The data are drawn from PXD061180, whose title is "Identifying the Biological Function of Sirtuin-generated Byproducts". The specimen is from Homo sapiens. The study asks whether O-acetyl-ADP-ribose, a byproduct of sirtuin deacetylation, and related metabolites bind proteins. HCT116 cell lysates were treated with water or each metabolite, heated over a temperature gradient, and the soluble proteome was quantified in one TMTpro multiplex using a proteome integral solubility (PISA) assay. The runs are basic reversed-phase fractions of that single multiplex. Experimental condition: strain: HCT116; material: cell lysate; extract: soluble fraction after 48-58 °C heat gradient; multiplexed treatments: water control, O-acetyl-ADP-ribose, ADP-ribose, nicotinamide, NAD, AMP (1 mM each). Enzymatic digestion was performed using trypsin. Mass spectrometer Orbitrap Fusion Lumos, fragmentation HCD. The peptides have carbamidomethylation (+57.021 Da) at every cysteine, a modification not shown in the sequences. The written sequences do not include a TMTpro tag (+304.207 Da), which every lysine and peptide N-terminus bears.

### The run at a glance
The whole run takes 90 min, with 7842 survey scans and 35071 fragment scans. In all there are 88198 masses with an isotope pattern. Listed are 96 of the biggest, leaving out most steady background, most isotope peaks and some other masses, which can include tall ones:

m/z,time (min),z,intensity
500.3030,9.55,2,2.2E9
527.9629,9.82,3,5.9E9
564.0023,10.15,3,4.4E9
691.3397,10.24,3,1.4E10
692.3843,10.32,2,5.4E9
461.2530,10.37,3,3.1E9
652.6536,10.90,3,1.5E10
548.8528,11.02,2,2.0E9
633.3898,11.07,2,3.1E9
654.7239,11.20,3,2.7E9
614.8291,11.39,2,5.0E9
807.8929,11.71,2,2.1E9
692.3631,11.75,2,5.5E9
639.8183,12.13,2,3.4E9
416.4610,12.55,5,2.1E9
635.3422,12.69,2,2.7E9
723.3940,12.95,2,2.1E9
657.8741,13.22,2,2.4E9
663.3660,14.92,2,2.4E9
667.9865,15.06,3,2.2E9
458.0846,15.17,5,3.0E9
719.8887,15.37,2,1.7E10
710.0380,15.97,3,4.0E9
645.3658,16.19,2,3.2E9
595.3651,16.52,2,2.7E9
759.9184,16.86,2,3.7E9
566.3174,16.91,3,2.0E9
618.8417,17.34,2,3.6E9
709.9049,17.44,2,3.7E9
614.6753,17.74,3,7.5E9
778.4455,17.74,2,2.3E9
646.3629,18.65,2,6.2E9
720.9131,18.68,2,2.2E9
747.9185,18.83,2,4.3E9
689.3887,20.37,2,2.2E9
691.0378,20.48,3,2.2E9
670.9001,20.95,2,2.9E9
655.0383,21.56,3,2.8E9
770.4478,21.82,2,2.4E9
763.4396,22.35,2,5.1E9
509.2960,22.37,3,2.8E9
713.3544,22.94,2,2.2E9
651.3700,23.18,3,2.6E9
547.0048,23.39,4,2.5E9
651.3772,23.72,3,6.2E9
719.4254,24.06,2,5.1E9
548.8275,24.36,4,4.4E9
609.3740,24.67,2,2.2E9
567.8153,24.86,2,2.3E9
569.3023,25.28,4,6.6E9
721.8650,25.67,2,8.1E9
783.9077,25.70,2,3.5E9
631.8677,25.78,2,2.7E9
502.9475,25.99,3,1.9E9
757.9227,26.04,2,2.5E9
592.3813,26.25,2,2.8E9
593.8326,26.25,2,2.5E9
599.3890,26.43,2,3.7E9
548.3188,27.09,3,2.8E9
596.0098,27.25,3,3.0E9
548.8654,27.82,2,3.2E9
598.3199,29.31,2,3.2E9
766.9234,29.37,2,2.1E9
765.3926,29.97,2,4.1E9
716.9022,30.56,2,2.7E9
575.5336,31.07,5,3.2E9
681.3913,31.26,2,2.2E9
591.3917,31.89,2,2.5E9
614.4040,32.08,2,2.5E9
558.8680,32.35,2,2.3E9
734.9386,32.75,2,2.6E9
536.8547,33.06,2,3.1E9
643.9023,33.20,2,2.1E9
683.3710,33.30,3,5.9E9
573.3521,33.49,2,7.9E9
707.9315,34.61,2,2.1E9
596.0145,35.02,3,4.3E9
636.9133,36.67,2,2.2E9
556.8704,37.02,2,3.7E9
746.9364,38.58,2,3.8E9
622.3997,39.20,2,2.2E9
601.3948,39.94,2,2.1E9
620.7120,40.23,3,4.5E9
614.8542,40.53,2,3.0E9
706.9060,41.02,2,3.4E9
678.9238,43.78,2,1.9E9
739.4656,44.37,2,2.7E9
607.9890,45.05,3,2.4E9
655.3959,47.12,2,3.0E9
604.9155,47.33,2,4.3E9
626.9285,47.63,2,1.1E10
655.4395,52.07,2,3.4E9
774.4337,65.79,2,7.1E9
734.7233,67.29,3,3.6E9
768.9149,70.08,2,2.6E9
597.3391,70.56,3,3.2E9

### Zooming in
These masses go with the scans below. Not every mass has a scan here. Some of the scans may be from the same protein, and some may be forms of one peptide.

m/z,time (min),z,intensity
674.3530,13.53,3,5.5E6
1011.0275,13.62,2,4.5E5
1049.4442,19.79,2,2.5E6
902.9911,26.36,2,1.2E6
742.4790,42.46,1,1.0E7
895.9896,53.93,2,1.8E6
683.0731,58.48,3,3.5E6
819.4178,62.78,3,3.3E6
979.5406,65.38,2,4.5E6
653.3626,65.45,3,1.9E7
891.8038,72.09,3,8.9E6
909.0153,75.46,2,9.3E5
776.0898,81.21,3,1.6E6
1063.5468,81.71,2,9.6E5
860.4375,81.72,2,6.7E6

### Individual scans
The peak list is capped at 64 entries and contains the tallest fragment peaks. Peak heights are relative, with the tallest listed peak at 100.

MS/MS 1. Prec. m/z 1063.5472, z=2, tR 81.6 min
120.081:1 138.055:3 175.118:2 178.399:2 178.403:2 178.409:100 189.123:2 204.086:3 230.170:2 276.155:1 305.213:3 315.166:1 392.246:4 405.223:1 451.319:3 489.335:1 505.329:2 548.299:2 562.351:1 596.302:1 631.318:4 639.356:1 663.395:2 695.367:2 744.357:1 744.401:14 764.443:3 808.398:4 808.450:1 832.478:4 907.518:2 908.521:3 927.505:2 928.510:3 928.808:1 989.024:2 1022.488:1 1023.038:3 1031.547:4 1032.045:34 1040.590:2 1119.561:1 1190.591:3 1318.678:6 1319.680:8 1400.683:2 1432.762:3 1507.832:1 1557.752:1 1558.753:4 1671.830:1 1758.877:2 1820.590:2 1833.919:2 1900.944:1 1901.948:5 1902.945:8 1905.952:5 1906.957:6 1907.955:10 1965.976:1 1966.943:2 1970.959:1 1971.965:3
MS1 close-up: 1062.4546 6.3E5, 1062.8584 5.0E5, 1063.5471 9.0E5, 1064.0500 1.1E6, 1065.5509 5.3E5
Top hit: SLGTTYIYDIPEM[Oxidation]FR (85%)
Protein: Acetyl-CoA carboxylase 1 (ACACA, Q13085)
Matched peaks: 744.401 [y6-CH4SO] | 1319.680 [b9 isotope] | 1318.678 [b9] | 808.398 [y6] | 392.246 [b1] | 1031.547 [precursor-CH4SO++] | 631.318 [y5-CH4SO] | 305.213 [tag ion] | 764.443 [b5] | 1040.590 [b7] | 505.329 [b2] | 175.118 [y1] | 927.505 [b6] | 663.395 [b4] | 120.081 [imm(F)] | 1557.752 [y13-CH4SO] | 562.351 [b3] | 1022.488 [y8-CH4SO] | 405.223 [y3-CH4SO]

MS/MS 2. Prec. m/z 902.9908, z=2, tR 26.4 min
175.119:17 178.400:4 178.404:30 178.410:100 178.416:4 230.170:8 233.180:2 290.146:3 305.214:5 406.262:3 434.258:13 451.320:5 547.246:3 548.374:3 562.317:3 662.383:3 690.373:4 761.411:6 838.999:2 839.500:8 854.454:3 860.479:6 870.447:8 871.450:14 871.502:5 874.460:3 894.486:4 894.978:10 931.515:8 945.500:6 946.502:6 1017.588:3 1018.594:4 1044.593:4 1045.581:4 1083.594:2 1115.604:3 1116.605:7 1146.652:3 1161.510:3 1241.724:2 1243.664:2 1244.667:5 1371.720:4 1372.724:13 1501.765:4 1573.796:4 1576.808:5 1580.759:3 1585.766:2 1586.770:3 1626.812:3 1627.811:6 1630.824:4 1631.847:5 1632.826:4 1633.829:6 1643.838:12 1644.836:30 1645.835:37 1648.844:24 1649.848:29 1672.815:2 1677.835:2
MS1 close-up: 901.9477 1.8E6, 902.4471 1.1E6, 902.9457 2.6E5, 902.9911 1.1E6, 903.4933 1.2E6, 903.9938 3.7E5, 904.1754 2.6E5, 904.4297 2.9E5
Top hit: EQQAVALTLQEDR (99%)
Protein: Protein PAXX (PAXX, Q9BUH6)
Matched peaks: 175.119 [y1] | 434.258 [b1] | 931.515 [b6] | 761.411 [b4] | 946.502 [y8 isotope] | 860.479 [b5] | 945.500 [y8] | 305.214 [tag ion] | 690.373 [b3] | 1371.720 [y12] | 1044.593 [b7] | 562.317 [b2] | 874.460 [y7] | 1115.604 [y10] | 290.146 [y2] | 662.383 [a3] | 547.246 [y4] | 406.262 [a1] | 1243.664 [y11]

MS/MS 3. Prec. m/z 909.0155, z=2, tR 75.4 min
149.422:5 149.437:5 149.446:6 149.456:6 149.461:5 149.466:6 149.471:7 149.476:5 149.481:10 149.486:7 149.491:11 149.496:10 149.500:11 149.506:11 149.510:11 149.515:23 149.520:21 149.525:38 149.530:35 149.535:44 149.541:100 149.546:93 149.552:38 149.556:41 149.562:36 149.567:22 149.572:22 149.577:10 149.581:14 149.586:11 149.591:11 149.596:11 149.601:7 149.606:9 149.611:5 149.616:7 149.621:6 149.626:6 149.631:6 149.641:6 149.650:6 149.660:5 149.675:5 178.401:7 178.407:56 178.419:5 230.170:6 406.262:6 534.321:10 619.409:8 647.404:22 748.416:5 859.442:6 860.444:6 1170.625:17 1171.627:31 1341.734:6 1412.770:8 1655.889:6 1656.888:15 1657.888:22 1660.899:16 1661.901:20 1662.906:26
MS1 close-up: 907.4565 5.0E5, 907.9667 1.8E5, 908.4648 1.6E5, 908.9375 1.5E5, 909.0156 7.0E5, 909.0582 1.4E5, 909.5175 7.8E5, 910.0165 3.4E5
Top hit: TAGIPTLPWSGSGLR (55%)
Protein: Acetyl-CoA carboxylase 1 (ACACA, Q13085), if the peptide is right
Matched peaks: 647.404 [b4] | 1170.625 [y11] | 534.321 [b3] | 619.409 [a4] | 860.444 [y8 isotope] | 406.262 [b1] | 859.442 [y8]

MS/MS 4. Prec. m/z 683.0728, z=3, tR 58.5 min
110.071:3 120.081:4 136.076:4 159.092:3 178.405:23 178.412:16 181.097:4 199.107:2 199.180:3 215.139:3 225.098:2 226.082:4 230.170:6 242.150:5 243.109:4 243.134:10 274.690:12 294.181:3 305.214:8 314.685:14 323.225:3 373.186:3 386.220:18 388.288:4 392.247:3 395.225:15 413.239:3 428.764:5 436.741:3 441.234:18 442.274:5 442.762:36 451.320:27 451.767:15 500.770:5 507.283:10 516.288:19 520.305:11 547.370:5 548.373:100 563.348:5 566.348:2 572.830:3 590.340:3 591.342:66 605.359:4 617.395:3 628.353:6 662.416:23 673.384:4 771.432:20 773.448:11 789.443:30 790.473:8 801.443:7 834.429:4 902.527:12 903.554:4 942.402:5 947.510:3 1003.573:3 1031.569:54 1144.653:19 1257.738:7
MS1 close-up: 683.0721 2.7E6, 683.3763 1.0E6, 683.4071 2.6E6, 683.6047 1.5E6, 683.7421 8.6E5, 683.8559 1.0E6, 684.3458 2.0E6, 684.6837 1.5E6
Top hit: SQAPTLELLQNPK (99%)
Protein: E3 ubiquitin-protein ligase TRIM4 (TRIM4, Q9C037)
Matched peaks: 548.373 [y2] | 591.342 [b3] | 1031.569 [b7] | 789.443 [b5] | 451.320 [y1] | 662.416 [y3] | 771.432 [b5-H2O] | 1144.653 [b8] | 441.234 [int PTLE] | 902.527 [b6] | 274.690 [y2++] | 520.305 [b2] | 773.448 [y4-NH3] | 243.134 [int LE] | 305.214 [tag ion] | 790.473 [y4] | 1257.738 [b9] | 242.150 [int LQ] | 563.348 [a3] | 181.097 [int PT-H2O] | 903.554 [y5] | 243.109 [int QN] | 1003.573 [a7] | 392.247 [b1] | 215.139 [int TL] | 199.107 [int PT]

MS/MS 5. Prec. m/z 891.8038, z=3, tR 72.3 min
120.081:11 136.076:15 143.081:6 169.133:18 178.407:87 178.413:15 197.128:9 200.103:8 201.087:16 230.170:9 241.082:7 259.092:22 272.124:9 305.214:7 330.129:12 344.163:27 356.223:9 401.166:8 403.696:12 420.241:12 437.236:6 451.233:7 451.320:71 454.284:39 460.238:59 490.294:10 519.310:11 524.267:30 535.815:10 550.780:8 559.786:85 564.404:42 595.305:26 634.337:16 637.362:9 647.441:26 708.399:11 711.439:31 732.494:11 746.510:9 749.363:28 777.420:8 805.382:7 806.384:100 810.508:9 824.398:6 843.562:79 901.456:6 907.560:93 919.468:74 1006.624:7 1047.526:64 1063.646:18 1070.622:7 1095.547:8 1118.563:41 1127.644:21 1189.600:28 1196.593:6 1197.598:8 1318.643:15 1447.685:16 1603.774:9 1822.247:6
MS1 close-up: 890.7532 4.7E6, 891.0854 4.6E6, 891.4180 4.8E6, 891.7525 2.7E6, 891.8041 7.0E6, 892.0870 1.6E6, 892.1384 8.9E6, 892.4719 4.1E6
Top hit: DVDDGLQAAEEVGYPVM[Oxidation]IK (99%)
Protein: Acetyl-CoA carboxylase 1 (ACACA, Q13085)
Matched peaks: 806.384 [b5] | 907.560 [y5] | 843.562 [y5-CH4SO] | 919.468 [b6] | 451.320 [y1] | 1047.526 [b7] | 564.404 [y2] | 1118.563 [b8] | 454.284 [y5++] | 711.439 [y3] | 1189.600 [b9] | 749.363 [b4] | 344.163 [int PVM[Oxidation]] | 647.441 [y3-CH4SO] | 259.092 [int EE] | 1127.644 [y7] | 169.133 [int PV-CO] | 1063.646 [y7-CH4SO] | 1447.685 [b11] | 634.337 [b3] | 201.087 [int AE] | 1318.643 [b10] | 136.076 [imm(Y)] | 420.241 [b1] | 330.129 [int VDD] | 519.310 [b2] | 535.815 [y6++] | 272.124 [int AAE] | 197.128 [int PV] | 810.508 [y4] | 356.223 [y3++] | 1603.774 [b13] | 746.510 [y4-CH4SO] | 401.166 [int DDGL] | 200.103 [int QA] | 305.214 [tag ion] | 1070.622 [y6] | 241.082 [int EE-H2O] | 1006.624 [y6-CH4SO] | 901.456 [b6-H2O] | 143.081 [int AA]

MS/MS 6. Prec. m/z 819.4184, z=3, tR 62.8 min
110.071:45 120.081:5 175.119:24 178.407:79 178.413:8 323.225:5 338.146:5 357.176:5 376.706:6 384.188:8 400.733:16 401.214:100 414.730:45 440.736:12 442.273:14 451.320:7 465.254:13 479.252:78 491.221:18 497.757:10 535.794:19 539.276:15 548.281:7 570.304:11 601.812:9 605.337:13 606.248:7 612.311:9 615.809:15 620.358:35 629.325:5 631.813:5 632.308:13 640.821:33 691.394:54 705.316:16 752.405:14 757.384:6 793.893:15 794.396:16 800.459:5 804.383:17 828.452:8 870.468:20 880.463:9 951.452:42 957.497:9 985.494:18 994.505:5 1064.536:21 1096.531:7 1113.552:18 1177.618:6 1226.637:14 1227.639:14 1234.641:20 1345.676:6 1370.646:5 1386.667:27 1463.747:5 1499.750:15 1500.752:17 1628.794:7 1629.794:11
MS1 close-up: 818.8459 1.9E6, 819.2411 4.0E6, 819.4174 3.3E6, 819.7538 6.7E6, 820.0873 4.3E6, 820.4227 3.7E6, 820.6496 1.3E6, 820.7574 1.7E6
Top hit: SLDAHEICLQDIQLDPER (99%)
Protein: GA-binding protein alpha chain (GABPA, Q06546)
Matched peaks: 401.214 [y3] | 479.252 [b6++] | 691.394 [b4] | 110.071 [imm(H)] | 414.730 [b5++] | 620.358 [b3] | 1386.667 [y11] | 175.119 [y1] | 870.468 [y7] | 535.794 [b7++] | 1113.552 [y9] | 985.494 [y8] | 1500.752 [y12 isotope] | 794.396 [b11++ isotope] | 793.893 [b11++] | 615.809 [b8++] | 1499.750 [y12] | 1227.639 [y10 isotope] | 1226.637 [y10] | 1629.794 [y13 isotope] | 957.497 [b6] | 384.188 [y3-NH3] | 828.452 [b5] | 1096.531 [y9-NH3] | 1628.794 [y13] | 757.384 [y6] | 800.459 [a5] | 629.325 [y5] | 357.176 [int LQD] | 338.146 [int AHE]

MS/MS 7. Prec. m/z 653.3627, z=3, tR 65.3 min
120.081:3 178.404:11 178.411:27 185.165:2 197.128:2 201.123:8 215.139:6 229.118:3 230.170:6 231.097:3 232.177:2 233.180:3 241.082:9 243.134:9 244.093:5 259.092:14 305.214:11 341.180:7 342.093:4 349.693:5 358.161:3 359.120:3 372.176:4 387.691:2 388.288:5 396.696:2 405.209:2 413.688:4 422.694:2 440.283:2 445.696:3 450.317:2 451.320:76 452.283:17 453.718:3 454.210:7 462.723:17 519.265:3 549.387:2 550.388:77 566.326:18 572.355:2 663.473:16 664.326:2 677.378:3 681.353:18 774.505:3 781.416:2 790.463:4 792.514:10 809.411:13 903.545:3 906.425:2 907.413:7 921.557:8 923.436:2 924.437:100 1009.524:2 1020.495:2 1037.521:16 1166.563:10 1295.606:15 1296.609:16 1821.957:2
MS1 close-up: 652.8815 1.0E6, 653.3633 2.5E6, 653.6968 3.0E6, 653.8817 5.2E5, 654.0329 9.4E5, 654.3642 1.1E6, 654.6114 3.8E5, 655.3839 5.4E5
Top hit: FNDQDIEEIVK (99%)
Protein: RNA polymerase-associated protein RTF1 homolog (RTF1, Q92541)
Matched peaks: 924.437 [b5] | 550.388 [y2] | 451.320 [y1] | 566.326 [b2] | 681.353 [b3] | 452.283 [b1] | 1037.521 [b6] | 663.473 [y3] | 1296.609 [b8 isotope] | 1295.606 [b8] | 259.092 [int EE] | 809.411 [b4] | 305.214 [tag ion] | 792.514 [y4] | 1166.563 [b7] | 243.134 [int IE] | 241.082 [int EE-H2O] | 201.123 [int DI-CO] | 921.557 [y5] | 907.413 [b5-NH3] | 215.139 [int IE-CO] | 244.093 [int DQ] | 372.176 [int IEE] | 231.097 [int EE-CO] | 120.081 [imm(F)] | 903.545 [y5-H2O] | 774.505 [y4-H2O] | 359.120 [int DQD] | 358.161 [int DIE] | 229.118 [int DI] | 664.326 [b3-NH3] | 906.425 [b5-H2O] | 1009.524 [a6] | 1020.495 [b6-NH3] | 781.416 [a4]

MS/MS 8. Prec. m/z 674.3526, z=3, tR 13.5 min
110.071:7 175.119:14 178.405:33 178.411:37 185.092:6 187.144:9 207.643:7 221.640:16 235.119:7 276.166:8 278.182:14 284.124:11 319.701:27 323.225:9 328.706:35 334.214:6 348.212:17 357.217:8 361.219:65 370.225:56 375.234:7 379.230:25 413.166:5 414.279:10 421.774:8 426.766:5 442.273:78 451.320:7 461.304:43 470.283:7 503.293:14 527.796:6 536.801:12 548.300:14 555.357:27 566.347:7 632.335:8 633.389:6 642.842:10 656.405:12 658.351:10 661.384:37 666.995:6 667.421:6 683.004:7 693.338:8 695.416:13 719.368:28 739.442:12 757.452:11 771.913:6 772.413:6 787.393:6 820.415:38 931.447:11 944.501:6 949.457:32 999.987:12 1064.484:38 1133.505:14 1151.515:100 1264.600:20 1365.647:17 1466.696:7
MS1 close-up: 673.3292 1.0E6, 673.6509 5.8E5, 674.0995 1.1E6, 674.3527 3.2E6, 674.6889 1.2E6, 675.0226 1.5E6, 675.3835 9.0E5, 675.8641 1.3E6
Top hit: HITTISDETSEQVTR (99%)
Protein: GA-binding protein alpha chain (GABPA, Q06546)
Matched peaks: 1151.515 [y10] | 442.273 [b1] | 370.225 [b4-H2O++] | 1064.484 [y9] | 820.415 [y7] | 328.706 [b3++] | 949.457 [y8] | 719.368 [y6] | 319.701 [b3-H2O++] | 555.357 [b2] | 379.230 [b4++] | 1264.600 [y11] | 1365.647 [y12] | 221.640 [b1++] | 175.119 [y1] | 278.182 [b2++] | 1133.505 [y10-H2O] | 503.293 [y4] | 656.405 [b3] | 739.442 [b4-H2O] | 536.801 [b7++] | 757.452 [b4] | 931.447 [y8-H2O] | 414.279 [a1] | 642.842 [b9-H2O++] | 276.166 [y2] | 632.335 [y5] | 1466.696 [y13] | 375.234 [y3] | 110.071 [imm(H)] | 470.283 [b6-H2O++] | 527.796 [b7-H2O++] | 426.766 [b5-H2O++]

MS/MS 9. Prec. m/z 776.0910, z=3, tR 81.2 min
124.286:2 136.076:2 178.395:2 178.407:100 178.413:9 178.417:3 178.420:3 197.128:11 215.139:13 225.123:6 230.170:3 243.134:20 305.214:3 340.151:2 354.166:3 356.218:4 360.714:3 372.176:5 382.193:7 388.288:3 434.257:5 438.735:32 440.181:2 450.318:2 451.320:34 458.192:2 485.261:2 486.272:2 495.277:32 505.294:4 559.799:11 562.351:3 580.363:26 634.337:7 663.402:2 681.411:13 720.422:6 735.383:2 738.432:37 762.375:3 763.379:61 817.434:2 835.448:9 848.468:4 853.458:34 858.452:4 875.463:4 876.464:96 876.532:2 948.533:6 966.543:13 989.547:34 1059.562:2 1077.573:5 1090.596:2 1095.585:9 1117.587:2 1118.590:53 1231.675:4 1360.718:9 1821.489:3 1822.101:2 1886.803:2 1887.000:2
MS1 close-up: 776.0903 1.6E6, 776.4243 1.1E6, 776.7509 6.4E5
Top hit: EAEELIEIEIDGTEK (99%)
Protein: GA-binding protein alpha chain (GABPA, Q06546)
Matched peaks: 876.464 [b5] | 763.379 [b4] | 1118.590 [b7] | 738.432 [y4] | 853.458 [y5] | 451.320 [y1] | 989.547 [b6] | 580.363 [y2] | 243.134 [int EL] | 215.139 [int EL-CO] | 966.543 [y6] | 681.411 [y3] | 1095.585 [y7] | 1360.718 [b9] | 835.448 [y5-H2O] | 634.337 [b3] | 720.422 [y4-H2O] | 225.123 [int EL-H2O] | 948.533 [y6-H2O] | 372.176 [int EEL] | 434.257 [b1] | 1077.573 [y7-H2O] | 356.218 [int ELI] | 1231.675 [b8] | 505.294 [b2] | 848.468 [a5] | 858.452 [b5-H2O] | 360.714 [y4-H2O++] | 562.351 [y2-H2O] | 354.166 [int EEL-H2O] | 305.214 [tag ion] | 1090.596 [a7] | 735.383 [a4] | 485.261 [int EELI] | 663.402 [y3-H2O]

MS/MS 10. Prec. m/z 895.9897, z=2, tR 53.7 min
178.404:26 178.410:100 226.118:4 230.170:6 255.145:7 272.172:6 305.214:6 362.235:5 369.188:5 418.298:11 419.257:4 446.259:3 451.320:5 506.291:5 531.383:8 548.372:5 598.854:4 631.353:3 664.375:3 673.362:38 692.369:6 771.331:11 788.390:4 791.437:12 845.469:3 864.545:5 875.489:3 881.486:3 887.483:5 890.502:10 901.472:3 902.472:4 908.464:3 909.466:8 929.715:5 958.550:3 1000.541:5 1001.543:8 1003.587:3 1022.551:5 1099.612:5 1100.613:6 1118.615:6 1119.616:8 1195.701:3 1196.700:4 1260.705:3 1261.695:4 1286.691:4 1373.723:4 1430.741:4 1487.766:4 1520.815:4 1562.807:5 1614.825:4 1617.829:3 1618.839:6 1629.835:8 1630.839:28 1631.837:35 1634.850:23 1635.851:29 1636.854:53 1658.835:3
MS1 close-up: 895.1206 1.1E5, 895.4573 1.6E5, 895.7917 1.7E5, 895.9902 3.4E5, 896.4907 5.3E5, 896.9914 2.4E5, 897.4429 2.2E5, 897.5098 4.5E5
Top hit: GGSWVVIDSSINPR (99%)
Protein: Acetyl-CoA carboxylase 1 (ACACA, Q13085)
Matched peaks: 673.362 [y6] | 791.437 [b5] | 890.502 [b6] | 255.145 [y2-NH3] | 272.172 [y2] | 305.214 [tag ion] | 1100.613 [b8-H2O] | 692.369 [b4] | 1118.615 [b8] | 1099.612 [y10] | 506.291 [b3] | 362.235 [b1] | 1000.541 [y9] | 887.483 [precursor-NH3++] | 369.188 [y3-NH3] | 788.390 [y7] | 419.257 [b2] | 902.472 [y8 isotope] | 1003.587 [b7] | 664.375 [a4] | 901.472 [y8]

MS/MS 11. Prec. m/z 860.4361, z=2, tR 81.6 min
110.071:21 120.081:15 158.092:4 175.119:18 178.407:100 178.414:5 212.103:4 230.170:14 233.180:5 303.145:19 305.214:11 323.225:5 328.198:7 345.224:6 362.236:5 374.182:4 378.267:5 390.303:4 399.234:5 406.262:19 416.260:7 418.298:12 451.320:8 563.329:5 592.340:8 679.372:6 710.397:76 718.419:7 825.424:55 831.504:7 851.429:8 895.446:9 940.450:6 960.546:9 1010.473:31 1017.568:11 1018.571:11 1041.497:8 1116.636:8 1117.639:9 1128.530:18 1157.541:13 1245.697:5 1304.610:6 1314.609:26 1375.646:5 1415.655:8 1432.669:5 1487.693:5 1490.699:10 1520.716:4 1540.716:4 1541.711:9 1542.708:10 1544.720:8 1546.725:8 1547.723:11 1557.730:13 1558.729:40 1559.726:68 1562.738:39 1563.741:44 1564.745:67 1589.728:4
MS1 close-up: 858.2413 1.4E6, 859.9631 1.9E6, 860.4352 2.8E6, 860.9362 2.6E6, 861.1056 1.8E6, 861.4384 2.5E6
Top hit: TWSTDDFFAGLR (99%)
Protein: WD repeat-containing protein 55 (WDR55, Q9H6Y2)
Matched peaks: 710.397 [y6] | 825.424 [y7] | 1010.473 [b6] | 1314.609 [y11] | 406.262 [b1] | 175.119 [y1] | 1128.530 [y10] | 120.081 [imm(F)] | 1157.541 [b7] | 305.214 [tag ion] | 895.446 [b5] | 851.429 [precursor-H2O++] | 592.340 [b2] | 1041.497 [y9] | 328.198 [y3-NH3] | 416.260 [y4] | 940.450 [y8] | 679.372 [b3] | 345.224 [y3] | 1304.610 [b8] | 399.234 [y4-NH3] | 1375.646 [b9] | 563.329 [y5] | 1432.669 [b10] | 378.267 [a1] | 158.092 [y1-NH3]

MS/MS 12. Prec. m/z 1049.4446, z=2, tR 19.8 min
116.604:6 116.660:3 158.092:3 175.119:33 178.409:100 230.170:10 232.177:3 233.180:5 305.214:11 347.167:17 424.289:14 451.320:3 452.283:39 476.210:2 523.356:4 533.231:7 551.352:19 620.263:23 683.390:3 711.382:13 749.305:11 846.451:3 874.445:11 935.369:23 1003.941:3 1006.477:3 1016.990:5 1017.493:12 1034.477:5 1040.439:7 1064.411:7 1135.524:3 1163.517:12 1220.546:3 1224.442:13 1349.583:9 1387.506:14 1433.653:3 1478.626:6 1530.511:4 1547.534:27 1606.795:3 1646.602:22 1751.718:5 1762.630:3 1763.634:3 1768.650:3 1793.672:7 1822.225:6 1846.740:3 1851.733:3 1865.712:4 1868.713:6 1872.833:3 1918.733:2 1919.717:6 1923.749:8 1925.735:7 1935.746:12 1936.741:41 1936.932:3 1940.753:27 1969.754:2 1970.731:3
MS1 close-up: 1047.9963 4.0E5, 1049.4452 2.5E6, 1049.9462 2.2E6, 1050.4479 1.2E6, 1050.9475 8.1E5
Top hit: FVCYCEGEESGEGDR (99%)
Protein: Protein PAXX (PAXX, Q9BUH6)
Matched peaks: 452.283 [b1] | 175.119 [y1] | 1547.534 [y13] | 935.369 [y9] | 620.263 [y6] | 1646.602 [y14] | 551.352 [b2] | 347.167 [y3] | 424.289 [a1] | 1387.506 [y12] | 1224.442 [y11] | 711.382 [b3] | 1163.517 [b6] | 305.214 [tag ion] | 874.445 [b4] | 749.305 [y7] | 1349.583 [b8] | 1064.411 [y10] | 1040.439 [precursor-H2O++] | 533.231 [y5] | 1478.626 [b9] | 1751.718 [b12] | 1034.477 [b5] | 1530.511 [y13-NH3] | 523.356 [a2] | 1006.477 [a5] | 158.092 [y1-NH3] | 1220.546 [b7] | 846.451 [a4] | 683.390 [a3] | 1135.524 [a6] | 476.210 [y4]

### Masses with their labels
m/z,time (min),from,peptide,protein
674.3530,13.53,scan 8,HITTISDETSEQVTR,GABPA
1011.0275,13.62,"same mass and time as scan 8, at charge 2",HITTISDETSEQVTR,GABPA
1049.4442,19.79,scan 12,FVCYCEGEESGEGDR,PAXX
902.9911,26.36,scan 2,EQQAVALTLQEDR,PAXX
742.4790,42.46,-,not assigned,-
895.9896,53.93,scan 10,GGSWVVIDSSINPR,ACACA
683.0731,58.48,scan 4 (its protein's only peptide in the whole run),SQAPTLELLQNPK,TRIM4 (rests on one peptide)
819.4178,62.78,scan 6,SLDAHEICLQDIQLDPER,GABPA
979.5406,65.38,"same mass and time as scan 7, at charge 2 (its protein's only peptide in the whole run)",FNDQDIEEIVK,RTF1 (rests on one peptide)
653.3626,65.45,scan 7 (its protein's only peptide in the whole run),FNDQDIEEIVK,RTF1 (rests on one peptide)
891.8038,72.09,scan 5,DVDDGLQAAEEVGYPVM[Oxidation]IK,ACACA
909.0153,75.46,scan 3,TAGIPTLPWSGSGLR (uncertain),"ACACA, if the peptide is right"
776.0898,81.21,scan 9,EAEELIEIEIDGTEK,GABPA
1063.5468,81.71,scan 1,SLGTTYIYDIPEM[Oxidation]FR,ACACA
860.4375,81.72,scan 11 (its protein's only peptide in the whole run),TWSTDDFFAGLR,WDR55 (rests on one peptide)

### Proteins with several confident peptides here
- Scans 1, 5 and 10: 3 peptides of Acetyl-CoA carboxylase 1 (ACACA, Q13085). These scans cover residues 293-311, 1592-1606 and 2090-2103 of its 2346 residues. Scan 3 may belong here too.
- Scans 2 and 12: 2 peptides of Protein PAXX (PAXX, Q9BUH6). These scans cover residues 20-34 and 81-93 of its 204 residues.
- Scans 6, 8 and 9: 3 peptides of GA-binding protein alpha chain (GABPA, Q06546). These scans cover residues 5-19, 62-79 and 151-165 of its 454 residues.